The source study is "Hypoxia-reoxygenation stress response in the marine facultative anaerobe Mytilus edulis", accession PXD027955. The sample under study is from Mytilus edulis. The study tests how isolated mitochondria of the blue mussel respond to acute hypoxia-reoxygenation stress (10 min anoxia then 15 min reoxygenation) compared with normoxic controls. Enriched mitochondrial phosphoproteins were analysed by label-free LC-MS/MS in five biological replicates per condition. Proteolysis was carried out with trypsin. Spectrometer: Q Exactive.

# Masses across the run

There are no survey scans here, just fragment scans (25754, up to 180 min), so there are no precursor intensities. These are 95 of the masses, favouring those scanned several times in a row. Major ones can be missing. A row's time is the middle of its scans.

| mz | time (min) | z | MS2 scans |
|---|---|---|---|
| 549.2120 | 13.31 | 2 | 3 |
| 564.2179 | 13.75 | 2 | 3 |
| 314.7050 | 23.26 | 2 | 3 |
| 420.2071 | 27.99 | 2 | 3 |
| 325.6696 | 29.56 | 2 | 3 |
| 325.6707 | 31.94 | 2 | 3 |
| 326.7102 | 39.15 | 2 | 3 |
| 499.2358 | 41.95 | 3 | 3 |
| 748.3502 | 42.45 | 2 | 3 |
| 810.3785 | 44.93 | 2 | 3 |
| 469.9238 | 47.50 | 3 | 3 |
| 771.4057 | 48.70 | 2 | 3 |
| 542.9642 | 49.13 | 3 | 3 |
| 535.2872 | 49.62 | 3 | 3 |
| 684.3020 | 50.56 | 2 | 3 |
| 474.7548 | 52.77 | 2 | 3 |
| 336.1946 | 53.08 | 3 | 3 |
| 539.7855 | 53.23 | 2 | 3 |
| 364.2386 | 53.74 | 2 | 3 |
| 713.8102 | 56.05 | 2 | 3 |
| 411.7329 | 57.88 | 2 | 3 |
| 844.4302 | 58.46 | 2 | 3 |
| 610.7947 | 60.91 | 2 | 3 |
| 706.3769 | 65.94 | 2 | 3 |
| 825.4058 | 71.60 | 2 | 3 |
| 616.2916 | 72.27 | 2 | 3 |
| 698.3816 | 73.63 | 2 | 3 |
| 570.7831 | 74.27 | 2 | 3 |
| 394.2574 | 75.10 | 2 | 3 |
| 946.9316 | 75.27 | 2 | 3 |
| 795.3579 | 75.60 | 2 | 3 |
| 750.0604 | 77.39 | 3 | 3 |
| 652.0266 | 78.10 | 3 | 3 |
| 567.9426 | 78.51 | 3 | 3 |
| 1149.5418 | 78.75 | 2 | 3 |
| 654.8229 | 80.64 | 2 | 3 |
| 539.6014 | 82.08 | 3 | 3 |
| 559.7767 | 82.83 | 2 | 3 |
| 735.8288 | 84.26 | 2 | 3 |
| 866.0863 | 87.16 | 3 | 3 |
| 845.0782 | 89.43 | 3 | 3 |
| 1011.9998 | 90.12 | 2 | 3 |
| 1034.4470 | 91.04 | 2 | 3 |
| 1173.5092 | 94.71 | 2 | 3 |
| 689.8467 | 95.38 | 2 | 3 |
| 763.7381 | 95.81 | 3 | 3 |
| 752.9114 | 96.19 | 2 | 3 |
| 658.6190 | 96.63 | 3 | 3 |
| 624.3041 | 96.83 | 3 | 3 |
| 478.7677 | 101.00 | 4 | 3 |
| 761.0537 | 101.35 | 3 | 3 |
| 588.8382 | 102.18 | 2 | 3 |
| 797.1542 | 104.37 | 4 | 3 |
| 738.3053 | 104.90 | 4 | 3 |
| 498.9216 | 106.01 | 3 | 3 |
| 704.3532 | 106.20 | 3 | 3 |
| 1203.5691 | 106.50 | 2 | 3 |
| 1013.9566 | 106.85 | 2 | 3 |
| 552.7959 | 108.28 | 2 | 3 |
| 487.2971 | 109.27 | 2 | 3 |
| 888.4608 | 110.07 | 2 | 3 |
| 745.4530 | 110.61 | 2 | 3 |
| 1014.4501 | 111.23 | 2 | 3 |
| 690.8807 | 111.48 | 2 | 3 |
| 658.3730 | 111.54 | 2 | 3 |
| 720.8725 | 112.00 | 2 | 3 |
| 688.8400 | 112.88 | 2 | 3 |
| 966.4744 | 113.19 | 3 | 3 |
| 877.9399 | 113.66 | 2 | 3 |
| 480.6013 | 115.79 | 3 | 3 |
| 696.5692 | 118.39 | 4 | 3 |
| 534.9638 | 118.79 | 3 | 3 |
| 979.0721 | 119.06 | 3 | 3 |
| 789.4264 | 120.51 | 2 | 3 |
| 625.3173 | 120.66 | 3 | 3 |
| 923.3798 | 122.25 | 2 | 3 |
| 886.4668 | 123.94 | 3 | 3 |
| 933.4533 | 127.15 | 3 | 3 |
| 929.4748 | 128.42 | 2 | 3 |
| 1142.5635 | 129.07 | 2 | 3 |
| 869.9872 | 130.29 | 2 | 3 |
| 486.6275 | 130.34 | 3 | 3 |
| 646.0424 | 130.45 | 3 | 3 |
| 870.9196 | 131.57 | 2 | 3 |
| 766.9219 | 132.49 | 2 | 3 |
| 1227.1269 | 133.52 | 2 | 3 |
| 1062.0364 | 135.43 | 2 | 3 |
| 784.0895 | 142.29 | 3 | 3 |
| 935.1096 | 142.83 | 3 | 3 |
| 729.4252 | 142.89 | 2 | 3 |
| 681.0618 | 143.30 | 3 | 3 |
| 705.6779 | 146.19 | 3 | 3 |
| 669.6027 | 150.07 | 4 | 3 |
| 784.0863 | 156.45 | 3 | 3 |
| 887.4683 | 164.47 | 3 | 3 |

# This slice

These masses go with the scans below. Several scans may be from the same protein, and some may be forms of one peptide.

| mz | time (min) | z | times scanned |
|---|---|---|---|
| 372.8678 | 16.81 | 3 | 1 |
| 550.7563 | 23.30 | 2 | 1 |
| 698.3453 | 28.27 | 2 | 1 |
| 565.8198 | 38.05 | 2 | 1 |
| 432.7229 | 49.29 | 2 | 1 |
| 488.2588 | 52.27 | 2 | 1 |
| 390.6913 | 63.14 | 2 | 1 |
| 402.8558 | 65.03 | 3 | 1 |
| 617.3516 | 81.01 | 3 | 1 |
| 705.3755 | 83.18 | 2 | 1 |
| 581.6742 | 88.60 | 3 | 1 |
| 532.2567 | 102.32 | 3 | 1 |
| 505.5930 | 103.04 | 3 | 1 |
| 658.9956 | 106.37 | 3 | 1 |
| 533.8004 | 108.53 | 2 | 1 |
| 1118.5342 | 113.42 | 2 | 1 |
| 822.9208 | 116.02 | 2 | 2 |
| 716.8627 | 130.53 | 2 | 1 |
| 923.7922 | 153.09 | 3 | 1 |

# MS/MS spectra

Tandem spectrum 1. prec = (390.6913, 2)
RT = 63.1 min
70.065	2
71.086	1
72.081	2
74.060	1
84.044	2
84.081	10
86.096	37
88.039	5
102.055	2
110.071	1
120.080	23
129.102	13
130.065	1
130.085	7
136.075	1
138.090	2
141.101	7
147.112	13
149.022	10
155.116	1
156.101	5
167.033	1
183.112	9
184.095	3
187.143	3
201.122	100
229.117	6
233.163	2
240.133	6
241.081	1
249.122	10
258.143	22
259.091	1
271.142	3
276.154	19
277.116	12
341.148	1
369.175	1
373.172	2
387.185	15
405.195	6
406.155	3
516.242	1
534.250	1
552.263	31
Labelled peaks: none made
Peptide: no confident match

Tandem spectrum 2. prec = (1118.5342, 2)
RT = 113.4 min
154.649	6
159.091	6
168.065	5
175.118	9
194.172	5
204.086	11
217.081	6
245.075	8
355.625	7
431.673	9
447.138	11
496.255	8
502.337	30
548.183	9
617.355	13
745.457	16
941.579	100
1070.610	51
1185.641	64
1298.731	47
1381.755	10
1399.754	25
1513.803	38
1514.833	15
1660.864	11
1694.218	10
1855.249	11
Labelled peaks:
941.58: y8
1185.64: y10
1070.61: y9
1298.73: y11
1513.80: y13
502.34: y4
1399.75: y12
745.46: y6
617.36: y5
1660.86: y14
447.14: b4
1381.76: y12-H2O
175.12: y1
245.08: DE internal
217.08: b2
Peptide: TDDDEFNTLDEPVKDTILR - 99%
From: Protein YIPF (MEDL_39269, A0A8S3SXK8)

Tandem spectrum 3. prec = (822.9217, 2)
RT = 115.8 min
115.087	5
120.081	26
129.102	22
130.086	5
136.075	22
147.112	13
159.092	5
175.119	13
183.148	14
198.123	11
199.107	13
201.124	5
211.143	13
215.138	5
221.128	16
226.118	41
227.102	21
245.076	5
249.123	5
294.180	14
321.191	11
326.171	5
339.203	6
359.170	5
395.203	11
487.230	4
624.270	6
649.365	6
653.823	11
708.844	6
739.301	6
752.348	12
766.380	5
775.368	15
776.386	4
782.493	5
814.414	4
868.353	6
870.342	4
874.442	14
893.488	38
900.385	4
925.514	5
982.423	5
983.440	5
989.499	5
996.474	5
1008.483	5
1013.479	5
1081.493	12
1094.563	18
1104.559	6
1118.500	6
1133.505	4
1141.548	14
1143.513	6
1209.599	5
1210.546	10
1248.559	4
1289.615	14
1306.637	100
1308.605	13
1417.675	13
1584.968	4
Labelled peaks:
1306.64: y11
226.12: PQ internal
893.49: y7
120.08: imm. F
129.10: y1-H2O
1094.56: y9
183.15: a2
1289.62: y11-NH3
294.18: y2
147.11: y1
211.14: b2
1417.68: y12-NH3
752.35: b7
198.12: PQ-CO internal
321.19: b3-H2O
653.82: y11++
708.84: y12-H2O++
649.37: y5
339.20: b3
359.17: NPF internal
996.47: b9
130.09: y1-NH3
766.38: y13++
814.41: precursor-NH3++
487.23: PFNQ internal
Peptide: IPQPDSNPFNQLFK - 99%
From: very-long-chain enoyl-CoA reductase (MEDL_17053, A0A8S3R6L9)

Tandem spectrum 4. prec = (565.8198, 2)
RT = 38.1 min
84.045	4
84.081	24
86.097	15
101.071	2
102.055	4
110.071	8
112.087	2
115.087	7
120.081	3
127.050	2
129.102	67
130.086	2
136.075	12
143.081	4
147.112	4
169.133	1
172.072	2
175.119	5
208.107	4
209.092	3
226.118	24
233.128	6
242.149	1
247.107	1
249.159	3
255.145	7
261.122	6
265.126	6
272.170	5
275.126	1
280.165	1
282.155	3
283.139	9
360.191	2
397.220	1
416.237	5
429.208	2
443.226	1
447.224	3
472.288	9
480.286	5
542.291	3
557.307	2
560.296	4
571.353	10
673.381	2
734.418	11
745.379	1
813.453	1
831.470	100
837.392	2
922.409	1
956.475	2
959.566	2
Labelled peaks:
831.47: y7
84.08: imm. K-NH3
86.10: imm. L/I
136.08: imm. Y
734.42: y6
571.35: y5
472.29: y4
283.14: b3-NH3
255.15: y2-NH3
233.13: PY-CO internal
261.12: PY internal
272.17: y2
416.24: y7++
175.12: y1
480.29: y8++
447.22: PYVS internal
282.16: b3-H2O
360.19: PYV internal
557.31: precursor-NH3++
172.07: b2
959.57: y8
112.09: imm. R-NH3
397.22: b4
813.45: y7-H2O
Peptide: GNKPYVSLPR - 99%
From: 40S ribosomal protein S4 (MEDL_13267, A0A8S3QPG8)

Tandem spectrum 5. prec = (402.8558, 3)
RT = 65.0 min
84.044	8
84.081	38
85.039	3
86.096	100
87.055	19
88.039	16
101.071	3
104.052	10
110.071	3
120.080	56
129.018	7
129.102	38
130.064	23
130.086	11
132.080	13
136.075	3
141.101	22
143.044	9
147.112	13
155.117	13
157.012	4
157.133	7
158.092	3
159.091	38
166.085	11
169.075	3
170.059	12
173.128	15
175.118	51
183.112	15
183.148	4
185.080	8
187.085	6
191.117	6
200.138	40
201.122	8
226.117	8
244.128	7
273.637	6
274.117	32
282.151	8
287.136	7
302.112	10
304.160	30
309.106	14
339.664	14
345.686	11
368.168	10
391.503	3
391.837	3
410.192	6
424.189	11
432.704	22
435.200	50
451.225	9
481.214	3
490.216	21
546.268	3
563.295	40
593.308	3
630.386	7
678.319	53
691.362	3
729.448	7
Labelled peaks:
86.10: imm. L/I
678.32: y5
175.12: y1
435.20: y3
200.14: a2
563.30: y4
84.08: imm. K-NH3
159.09: imm. W
274.12: DW-CO internal
304.16: y2
432.70: y6++
490.22: y7++
87.06: a1
88.04: imm. D
339.66: y5++
424.19: y6-NH3++
104.05: imm. M
302.11: DW internal
84.04: imm. E-H2O
282.15: y4++
287.14: y2-NH3
244.13: DK internal
273.64: y4-NH3++
546.27: y4-NH3
481.21: y7-H2O++
158.09: y1-NH3
Peptide: NIDWDKMER - 99%
From: Protein kinase C (MEDL_32027, A0A8S3SD67)

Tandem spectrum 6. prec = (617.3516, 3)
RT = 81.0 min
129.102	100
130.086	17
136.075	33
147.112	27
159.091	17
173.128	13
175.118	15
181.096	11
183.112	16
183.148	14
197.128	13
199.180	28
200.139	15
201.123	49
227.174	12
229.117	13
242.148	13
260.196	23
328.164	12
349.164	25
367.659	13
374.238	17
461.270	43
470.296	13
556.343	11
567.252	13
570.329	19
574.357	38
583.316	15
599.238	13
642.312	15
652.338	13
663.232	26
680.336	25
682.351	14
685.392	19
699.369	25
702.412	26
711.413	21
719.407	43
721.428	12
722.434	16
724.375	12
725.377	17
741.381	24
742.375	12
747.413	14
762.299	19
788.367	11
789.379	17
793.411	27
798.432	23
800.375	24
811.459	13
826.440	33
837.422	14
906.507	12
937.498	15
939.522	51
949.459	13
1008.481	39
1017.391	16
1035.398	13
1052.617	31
Labelled peaks:
129.10: y1-H2O
939.52: y8
201.12: a2
826.44: y7
1052.62: y9
147.11: y1
699.37: b6
260.20: y2
798.43: b7
711.41: y6
130.09: y1-NH3
583.32: y5
747.41: y13++
811.46: y14++
470.30: b4
229.12: b2
Peptide: DLKLDNVLLDKEGHIK - 99%
From: Protein kinase C (MEDL_32027, A0A8S3SD67)

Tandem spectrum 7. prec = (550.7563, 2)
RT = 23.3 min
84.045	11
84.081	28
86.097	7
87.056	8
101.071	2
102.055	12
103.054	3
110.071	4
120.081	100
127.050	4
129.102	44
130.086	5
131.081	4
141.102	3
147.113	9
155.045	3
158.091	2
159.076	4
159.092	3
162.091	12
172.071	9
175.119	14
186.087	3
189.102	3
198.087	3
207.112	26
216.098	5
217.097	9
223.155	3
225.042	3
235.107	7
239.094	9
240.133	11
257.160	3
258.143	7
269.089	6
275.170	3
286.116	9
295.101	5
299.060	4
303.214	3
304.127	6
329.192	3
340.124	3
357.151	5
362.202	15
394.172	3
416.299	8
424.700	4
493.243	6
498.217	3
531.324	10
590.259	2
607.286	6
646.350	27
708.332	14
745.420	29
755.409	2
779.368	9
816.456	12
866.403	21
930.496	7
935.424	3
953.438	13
Labelled peaks:
120.08: imm. F
129.10: y1-H2O
84.08: imm. K-NH3
207.11: a2
866.40: y8
362.20: y3
708.33: y6
953.44: y9
84.05: imm. Q-NH3
147.11: y1
217.10: b2-H2O
779.37: y7
87.06: imm. N
258.14: y2-NH3
235.11: b2
493.24: y4
304.13: b3-H2O
607.29: y5
216.10: TN internal
130.09: y1-NH3
159.08: SA internal
131.08: SA-CO internal
424.70: y8-H2O++
275.17: y2
935.42: y9-H2O
257.16: y2-H2O
198.09: TN-H2O internal
101.07: imm. Q
590.26: b6-H2O
Peptide: FSSATNMSQK - 99%
From: Major facilitator superfamily domain-containing protein 10 (MEDL_15853, A0A8S3R271)
Probable second peptide in the scan: GNNAVDDIKR, 2+, precursor 551.29. Ions: b2 172.07, y1 175.12, b3 286.12, y2 303.21, b4 357.15, y3 416.30, y4 531.32, y5 646.35, y6 745.42, y7 816.46, y8 930.50

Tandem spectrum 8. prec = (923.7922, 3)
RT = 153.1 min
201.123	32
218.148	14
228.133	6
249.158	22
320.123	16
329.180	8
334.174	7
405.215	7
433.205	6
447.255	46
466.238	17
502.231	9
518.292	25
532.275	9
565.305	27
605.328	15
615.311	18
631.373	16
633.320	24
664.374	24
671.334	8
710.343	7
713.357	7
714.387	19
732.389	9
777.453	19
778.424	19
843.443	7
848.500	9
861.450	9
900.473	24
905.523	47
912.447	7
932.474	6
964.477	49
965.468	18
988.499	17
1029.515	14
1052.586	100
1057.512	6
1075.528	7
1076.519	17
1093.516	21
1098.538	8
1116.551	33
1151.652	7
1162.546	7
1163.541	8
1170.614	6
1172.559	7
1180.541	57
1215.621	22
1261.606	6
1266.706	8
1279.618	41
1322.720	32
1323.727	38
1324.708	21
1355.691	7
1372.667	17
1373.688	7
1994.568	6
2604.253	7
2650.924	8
Labelled peaks: none made
Peptide: unassigned

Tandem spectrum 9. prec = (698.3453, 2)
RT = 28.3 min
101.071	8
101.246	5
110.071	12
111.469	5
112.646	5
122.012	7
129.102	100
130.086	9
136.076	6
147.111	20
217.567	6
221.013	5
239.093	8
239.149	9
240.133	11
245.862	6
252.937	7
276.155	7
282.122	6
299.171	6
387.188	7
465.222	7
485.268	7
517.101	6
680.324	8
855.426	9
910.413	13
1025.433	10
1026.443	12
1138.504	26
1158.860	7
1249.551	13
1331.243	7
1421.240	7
Labelled peaks:
129.10: y1-H2O
1138.50: y9
147.11: y1
910.41: y7
1249.55: y10-NH3
1026.44: y8 M+1
240.13: b2-NH3
1025.43: y8
239.15: b2-H2O
130.09: y1-NH3
101.07: imm. Q
485.27: b4
387.19: y3-H2O
276.16: y2
Peptide: KQLDFKDDEEK isolated at M+1 - 99%
From: NCAM (MEDL_59766, A0A8S3V2J9)

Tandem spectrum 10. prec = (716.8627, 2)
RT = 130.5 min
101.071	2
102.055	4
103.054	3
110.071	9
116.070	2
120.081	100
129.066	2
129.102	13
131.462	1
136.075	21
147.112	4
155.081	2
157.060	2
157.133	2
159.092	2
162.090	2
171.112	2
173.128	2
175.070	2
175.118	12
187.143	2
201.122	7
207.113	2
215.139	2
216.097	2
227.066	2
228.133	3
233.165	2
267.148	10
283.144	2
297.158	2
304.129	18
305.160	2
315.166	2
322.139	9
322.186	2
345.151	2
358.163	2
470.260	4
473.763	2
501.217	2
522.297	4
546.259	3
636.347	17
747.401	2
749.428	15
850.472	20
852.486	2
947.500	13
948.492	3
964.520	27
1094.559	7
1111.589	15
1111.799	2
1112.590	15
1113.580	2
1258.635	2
Labelled peaks:
120.08: imm. F
964.52: y8
850.47: y7
304.13: b3-H2O
636.35: y5
1112.59: y9 M+1
749.43: y6
1111.59: y9
947.50: y8-NH3
175.12: y1
322.14: b3
1094.56: y9-NH3
201.12: SI internal
522.30: y4
228.13: IN internal
173.13: SI-CO internal
216.10: NT internal
305.16: y2-NH3
322.19: y2
175.07: b2
215.14: TI internal
315.17: INS internal
157.06: b2-H2O
187.14: TI-CO internal
473.76: y8-H2O++
Peptide: SSFFNTINSIFR - 35%; SSFFNTLNSLFR - 30%; SSFFNTLNSIFR - 30%
Leucine and isoleucine cannot be told apart here.
From: TLDc domain-containing protein (MEDL_64885, A0A8S3V5Q3)

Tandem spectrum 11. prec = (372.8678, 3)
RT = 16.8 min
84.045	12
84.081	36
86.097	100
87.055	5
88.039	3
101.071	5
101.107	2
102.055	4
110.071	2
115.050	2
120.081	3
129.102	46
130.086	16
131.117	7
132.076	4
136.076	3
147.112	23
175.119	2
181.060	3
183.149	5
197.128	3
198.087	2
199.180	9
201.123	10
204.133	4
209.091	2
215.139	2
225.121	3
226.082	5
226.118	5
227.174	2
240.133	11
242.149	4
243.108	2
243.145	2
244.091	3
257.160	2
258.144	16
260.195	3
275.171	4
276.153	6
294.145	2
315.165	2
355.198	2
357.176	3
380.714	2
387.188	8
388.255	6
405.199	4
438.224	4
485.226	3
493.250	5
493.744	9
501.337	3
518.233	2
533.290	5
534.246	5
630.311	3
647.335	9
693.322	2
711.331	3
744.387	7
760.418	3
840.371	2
Labelled peaks:
86.10: imm. L/I
129.10: y1-H2O
84.08: imm. K-NH3
147.11: y1
258.14: y2-H2O
130.09: y1-NH3
84.05: imm. E-H2O
493.74: y8-NH3++
647.34: y5
387.19: y3-H2O
276.15: y2
87.06: imm. N
533.29: y4
493.25: y8-H2O++
101.07: imm. Q
242.15: b2
438.22: y7++
102.06: imm. E
405.20: y3
88.04: imm. D
630.31: y5-NH3
225.12: b2-NH3
244.09: QD internal
357.18: b3
760.42: y6
380.71: y6++
101.11: imm. K
243.15: NK internal
315.17: y5-H2O++
Peptide: LQDLNKEEK - 99%
From: NCAM (MEDL_59766, A0A8S3V2J9)

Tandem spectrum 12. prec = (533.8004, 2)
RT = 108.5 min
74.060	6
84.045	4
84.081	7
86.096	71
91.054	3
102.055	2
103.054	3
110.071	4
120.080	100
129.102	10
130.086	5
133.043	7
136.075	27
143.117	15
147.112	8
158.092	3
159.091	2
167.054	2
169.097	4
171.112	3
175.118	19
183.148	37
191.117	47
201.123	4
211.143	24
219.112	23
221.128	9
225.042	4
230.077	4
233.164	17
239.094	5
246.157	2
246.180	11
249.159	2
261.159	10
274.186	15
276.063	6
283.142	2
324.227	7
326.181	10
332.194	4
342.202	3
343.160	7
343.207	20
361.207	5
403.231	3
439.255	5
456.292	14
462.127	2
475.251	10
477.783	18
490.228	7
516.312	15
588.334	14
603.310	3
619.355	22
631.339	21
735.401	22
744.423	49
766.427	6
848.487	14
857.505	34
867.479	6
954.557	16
Labelled peaks:
120.08: imm. F
86.10: imm. L/I
191.12: a2
219.11: b2
735.40: y6
588.33: y5
848.49: y7
246.18: y2
475.25: y4
129.10: y1-H2O
147.11: y1
84.08: imm. K-NH3
490.23: FLND internal
343.16: LND internal
361.21: y3
130.09: y1-NH3
332.19: b3
Peptide: AFLFLNDVK - 99%
From: AP-3 complex subunit delta-1 (MEDL_30061, A0A8S3SE31)
Probable second peptide in the scan: IPLLDIEVR, 2+, precursor 534.33. Ions: y1 175.12, b2 211.14, y2 274.19, b3 324.23, y3 403.23, y4 516.31, y5 631.34, y6 744.42, y7 857.51, y8 954.56

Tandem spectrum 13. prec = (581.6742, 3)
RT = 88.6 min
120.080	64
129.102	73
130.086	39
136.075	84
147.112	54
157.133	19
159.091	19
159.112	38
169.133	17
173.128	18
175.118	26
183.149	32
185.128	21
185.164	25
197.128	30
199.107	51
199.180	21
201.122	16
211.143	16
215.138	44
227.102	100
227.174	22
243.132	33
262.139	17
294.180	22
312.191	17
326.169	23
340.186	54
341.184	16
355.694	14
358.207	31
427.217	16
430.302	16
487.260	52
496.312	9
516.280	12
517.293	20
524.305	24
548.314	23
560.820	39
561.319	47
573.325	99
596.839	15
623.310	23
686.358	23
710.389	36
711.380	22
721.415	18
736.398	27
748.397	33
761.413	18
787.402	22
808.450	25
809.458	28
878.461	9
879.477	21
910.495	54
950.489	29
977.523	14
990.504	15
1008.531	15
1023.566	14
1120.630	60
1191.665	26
Labelled peaks:
573.33: y5
129.10: y1-H2O
1120.63: y10
910.50: y8
340.19: PEI internal
147.11: y1
561.32: y10++ M+1
560.82: y10++
130.09: y1-NH3
197.13: b2
1191.67: y11
524.31: PEIIA internal
326.17: b3
548.31: PITVH internal
294.18: PIT-H2O internal
312.19: PIT internal
262.14: y2
169.13: a2
427.22: PTID internal
355.69: y6++
Peptide: VPEIIAPITVHPTIDK - 99%
From: sphinganine-1-phosphate aldolase (MEDL_47335, A0A8S3TMJ5)

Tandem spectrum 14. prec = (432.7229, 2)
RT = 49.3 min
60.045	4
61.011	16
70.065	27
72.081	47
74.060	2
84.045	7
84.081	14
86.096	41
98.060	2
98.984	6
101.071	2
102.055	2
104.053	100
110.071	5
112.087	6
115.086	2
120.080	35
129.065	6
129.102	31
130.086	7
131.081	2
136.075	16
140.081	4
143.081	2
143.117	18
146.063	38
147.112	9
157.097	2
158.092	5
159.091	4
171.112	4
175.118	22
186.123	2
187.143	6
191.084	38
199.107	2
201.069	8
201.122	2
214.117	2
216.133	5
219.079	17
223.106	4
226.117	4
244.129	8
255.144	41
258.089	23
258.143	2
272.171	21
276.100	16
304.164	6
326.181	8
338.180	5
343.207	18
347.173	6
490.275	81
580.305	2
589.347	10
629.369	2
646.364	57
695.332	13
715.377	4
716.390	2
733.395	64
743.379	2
Labelled peaks:
104.05: imm. M
490.28: y4
733.40: y7
646.36: y6
72.08: imm. V
255.14: y2-NH3
191.08: a2
120.08: imm. F
129.10: GV-CO internal
70.07: imm. P
258.09: b3-H2O
175.12: y1
272.17: y2
343.21: y3
219.08: b2
276.10: b3
589.35: y5
244.13: SGV internal
326.18: y3-NH3
201.07: b2-H2O
304.16: GVF internal
112.09: imm. R-NH3
158.09: y1-NH3
60.05: imm. S
226.12: SGV-H2O internal
157.10: GV internal
Peptide: MSGVFAPR - 99%
From: 40S ribosomal protein S4 (MEDL_13267, A0A8S3QPG8)

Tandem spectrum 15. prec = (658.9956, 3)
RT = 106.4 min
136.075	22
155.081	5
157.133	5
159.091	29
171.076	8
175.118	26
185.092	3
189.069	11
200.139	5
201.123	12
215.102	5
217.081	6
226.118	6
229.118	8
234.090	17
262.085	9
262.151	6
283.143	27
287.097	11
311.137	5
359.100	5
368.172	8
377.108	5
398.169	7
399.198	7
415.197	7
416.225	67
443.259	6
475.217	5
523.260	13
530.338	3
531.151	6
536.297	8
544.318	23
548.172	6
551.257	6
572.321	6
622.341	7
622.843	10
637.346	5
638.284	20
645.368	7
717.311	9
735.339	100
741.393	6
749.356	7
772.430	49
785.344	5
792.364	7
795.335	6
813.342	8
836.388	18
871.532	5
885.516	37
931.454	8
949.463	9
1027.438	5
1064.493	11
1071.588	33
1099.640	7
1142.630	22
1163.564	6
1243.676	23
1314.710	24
Labelled peaks:
416.23: y4
772.43: y7
885.52: y8
1071.59: y9
159.09: imm. W
175.12: y1
1314.71: y12
1243.68: y11
544.32: y5
1142.63: y10
234.09: a2
201.12: LD-CO internal
287.10: DGN internal
622.84: y11++ M+1
262.09: b2
536.30: y9++
229.12: LD internal
399.20: y4-NH3
415.20: WLD internal
622.34: y11++
217.08: TD internal
443.26: y8++
531.15: b5-NH3
548.17: b5
377.11: b3
359.10: b3-H2O
185.09: PS internal
Peptide: C[+57.0215]TDGNIATAWLDLKPSGR - 99%
From: Protein kinase C (MEDL_32027, A0A8S3SD67)

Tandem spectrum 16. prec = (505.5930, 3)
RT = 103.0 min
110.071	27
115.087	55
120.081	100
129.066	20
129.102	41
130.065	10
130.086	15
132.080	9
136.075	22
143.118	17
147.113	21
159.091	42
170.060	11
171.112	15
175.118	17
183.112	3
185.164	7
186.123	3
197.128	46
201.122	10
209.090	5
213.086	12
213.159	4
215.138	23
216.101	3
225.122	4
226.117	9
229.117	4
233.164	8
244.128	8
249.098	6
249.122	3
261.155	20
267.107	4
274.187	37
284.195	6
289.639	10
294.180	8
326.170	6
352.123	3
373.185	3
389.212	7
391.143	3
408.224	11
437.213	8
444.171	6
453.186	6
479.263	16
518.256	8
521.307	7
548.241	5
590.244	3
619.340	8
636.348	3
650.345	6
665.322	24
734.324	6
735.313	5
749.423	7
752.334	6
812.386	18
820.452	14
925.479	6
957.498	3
Labelled peaks:
120.08: imm. F
159.09: imm. W
129.10: y1-H2O
110.07: imm. H
215.14: a2
147.11: y1
261.16: y2
479.26: y8++
130.09: y1-NH3
820.45: y7
408.22: y3
437.21: EHGI internal
244.13: y2-NH3
521.31: y4
650.35: y5
734.32: b6-H2O
453.19: WEH internal
752.33: b6
225.12: b2-H2O
Peptide: EIWEHGIELFNK - 99%
From: ARFGEF (MEDL_29953, A0A8S3SCJ6)

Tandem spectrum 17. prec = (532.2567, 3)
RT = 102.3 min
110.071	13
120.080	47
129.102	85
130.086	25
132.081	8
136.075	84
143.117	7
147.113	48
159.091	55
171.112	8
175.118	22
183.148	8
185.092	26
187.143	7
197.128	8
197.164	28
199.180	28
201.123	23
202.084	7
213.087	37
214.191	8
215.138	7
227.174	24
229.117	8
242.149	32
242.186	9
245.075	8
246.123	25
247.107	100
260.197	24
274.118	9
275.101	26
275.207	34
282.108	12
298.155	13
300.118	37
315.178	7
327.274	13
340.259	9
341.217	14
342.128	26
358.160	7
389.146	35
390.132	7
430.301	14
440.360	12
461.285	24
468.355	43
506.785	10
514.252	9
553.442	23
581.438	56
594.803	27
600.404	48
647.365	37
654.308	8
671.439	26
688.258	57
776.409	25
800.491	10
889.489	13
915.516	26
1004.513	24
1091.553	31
Labelled peaks:
129.10: y1-H2O
136.08: imm. Y
688.26: b6-H2O
159.09: imm. W
147.11: y1
647.37: y4
300.12: DPS internal
389.15: b3-H2O
275.21: y2
1091.55: y8
594.80: y9++
275.10: b2-NH3
776.41: y5
130.09: y1-NH3
461.29: y3
1004.51: y7
889.49: y6
282.11: DPS-H2O internal
274.12: b2-H2O
358.16: DLE internal
390.13: b3-NH3
Peptide: QYDPSDLEWWKK - 99%
From: MalZ (MEDL_55119, A0A8S3UL45)

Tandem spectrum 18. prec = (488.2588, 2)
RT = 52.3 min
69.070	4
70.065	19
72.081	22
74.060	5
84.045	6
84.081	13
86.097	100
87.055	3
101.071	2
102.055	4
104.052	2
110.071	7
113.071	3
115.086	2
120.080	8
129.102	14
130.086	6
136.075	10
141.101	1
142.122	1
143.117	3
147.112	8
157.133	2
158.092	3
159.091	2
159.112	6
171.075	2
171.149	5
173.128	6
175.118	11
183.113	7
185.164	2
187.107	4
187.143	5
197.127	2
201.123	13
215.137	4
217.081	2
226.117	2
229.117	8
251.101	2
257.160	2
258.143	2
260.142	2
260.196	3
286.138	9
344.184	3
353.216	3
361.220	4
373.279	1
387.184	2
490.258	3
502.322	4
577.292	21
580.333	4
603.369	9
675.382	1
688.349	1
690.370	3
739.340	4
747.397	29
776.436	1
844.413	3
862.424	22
Labelled peaks:
86.10: imm. L/I
747.40: y7
862.42: y8
72.08: imm. V
577.29: y5
201.12: a2
175.12: y1
286.14: b3
229.12: b2
159.11: SV-CO internal
84.05: imm. E-H2O
361.22: y3
102.06: imm. E
187.11: SV internal
158.09: y1-NH3
490.26: y4
844.41: y8-H2O
690.37: y6
258.14: a3
387.18: GLSE internal
217.08: SE internal
257.16: y2-NH3
Peptide: IDGLSESVR - 99%
From: TLDc domain-containing protein (MEDL_64885, A0A8S3V5Q3)

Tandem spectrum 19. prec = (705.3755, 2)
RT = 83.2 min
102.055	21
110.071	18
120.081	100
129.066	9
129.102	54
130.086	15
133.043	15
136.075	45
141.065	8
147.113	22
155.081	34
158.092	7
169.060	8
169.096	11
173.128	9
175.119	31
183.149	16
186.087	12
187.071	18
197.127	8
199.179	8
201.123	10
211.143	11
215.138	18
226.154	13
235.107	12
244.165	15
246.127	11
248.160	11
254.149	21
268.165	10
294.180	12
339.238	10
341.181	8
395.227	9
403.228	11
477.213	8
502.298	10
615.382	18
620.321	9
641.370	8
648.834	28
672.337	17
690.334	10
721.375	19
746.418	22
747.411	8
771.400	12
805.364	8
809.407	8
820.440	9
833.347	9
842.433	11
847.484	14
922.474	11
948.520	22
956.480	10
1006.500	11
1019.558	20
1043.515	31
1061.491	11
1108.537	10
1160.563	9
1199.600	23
Labelled peaks:
120.08: imm. F
129.10: y1-H2O
136.08: imm. Y
1043.52: y9
648.83: y12++
1199.60: y11
147.11: y1
254.15: PGV internal
672.34: y5
183.15: a2
130.09: y1-NH3
294.18: y2
771.40: y6
842.43: y7
211.14: b2
956.48: y8
268.17: b3
395.23: y3
341.18: PGVS internal
Peptide: LPGVSNAVNYTFK - 99%
From: Uncharacterized protein (MEDL_50514, A0A8S3U353)

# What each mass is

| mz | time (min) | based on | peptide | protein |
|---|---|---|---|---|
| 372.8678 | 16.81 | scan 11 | LQDLNKEEK | NCAM (A0A8S3V2J9) |
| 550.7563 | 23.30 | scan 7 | FSSATNMSQK | Major facilitator superfamily domain-containing protein 10 (A0A8S3R271) |
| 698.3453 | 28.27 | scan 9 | KQLDFKDDEEK isolated at M+1 | NCAM (A0A8S3V2J9) |
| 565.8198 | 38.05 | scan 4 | GNKPYVSLPR | 40S ribosomal protein S4 (A0A8S3QPG8) |
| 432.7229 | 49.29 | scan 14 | MSGVFAPR | 40S ribosomal protein S4 (A0A8S3QPG8) |
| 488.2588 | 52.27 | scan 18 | IDGLSESVR | TLDc domain-containing protein (A0A8S3V5Q3) |
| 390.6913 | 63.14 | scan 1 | unassigned | - |
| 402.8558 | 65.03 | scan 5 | NIDWDKMER | Protein kinase C (A0A8S3SD67) |
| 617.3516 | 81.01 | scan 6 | DLKLDNVLLDKEGHIK | Protein kinase C (A0A8S3SD67) |
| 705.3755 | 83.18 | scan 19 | LPGVSNAVNYTFK | Uncharacterized protein (A0A8S3U353) |
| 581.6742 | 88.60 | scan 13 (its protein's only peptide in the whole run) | VPEIIAPITVHPTIDK | sphinganine-1-phosphate aldolase (A0A8S3TMJ5) (rests on one peptide) |
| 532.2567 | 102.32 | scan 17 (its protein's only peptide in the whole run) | QYDPSDLEWWKK | MalZ (A0A8S3UL45) (rests on one peptide) |
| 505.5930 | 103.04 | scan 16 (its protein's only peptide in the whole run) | EIWEHGIELFNK | ARFGEF (A0A8S3SCJ6) (rests on one peptide) |
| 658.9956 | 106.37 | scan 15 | C[+57.0215]TDGNIATAWLDLKPSGR | Protein kinase C (A0A8S3SD67) |
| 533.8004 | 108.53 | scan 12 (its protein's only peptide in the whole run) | AFLFLNDVK | AP-3 complex subunit delta-1 (A0A8S3SE31) (rests on one peptide) |
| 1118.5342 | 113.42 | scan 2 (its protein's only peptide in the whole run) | TDDDEFNTLDEPVKDTILR | Protein YIPF (A0A8S3SXK8) (rests on one peptide) |
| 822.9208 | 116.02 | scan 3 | IPQPDSNPFNQLFK | very-long-chain enoyl-CoA reductase (A0A8S3R6L9) |
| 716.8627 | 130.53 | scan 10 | SSFFNTINSIFR (I or L uncertain) | TLDc domain-containing protein (A0A8S3V5Q3) |
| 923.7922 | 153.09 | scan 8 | unassigned | - |

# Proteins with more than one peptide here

- Scans 4 and 14: 2 peptides of 40S ribosomal protein S4 (MEDL_13267, A0A8S3QPG8). These scans cover residues 24-31 and 232-241 of its 260 residues.
- Scans 5, 6 and 15: 3 peptides of Protein kinase C (MEDL_32027, A0A8S3SD67). These scans cover residues 100-117, 510-525 and 646-654 of its 713 residues.
- Scans 9 and 11: 2 peptides of NCAM (MEDL_59766, A0A8S3V2J9). These scans cover residues 369-377 and 596-606 of its 681 residues.
- Scans 10 and 18: 2 peptides of TLDc domain-containing protein (MEDL_64885, A0A8S3V5Q3). These scans cover residues 226-237 and 373-381 of its 469 residues.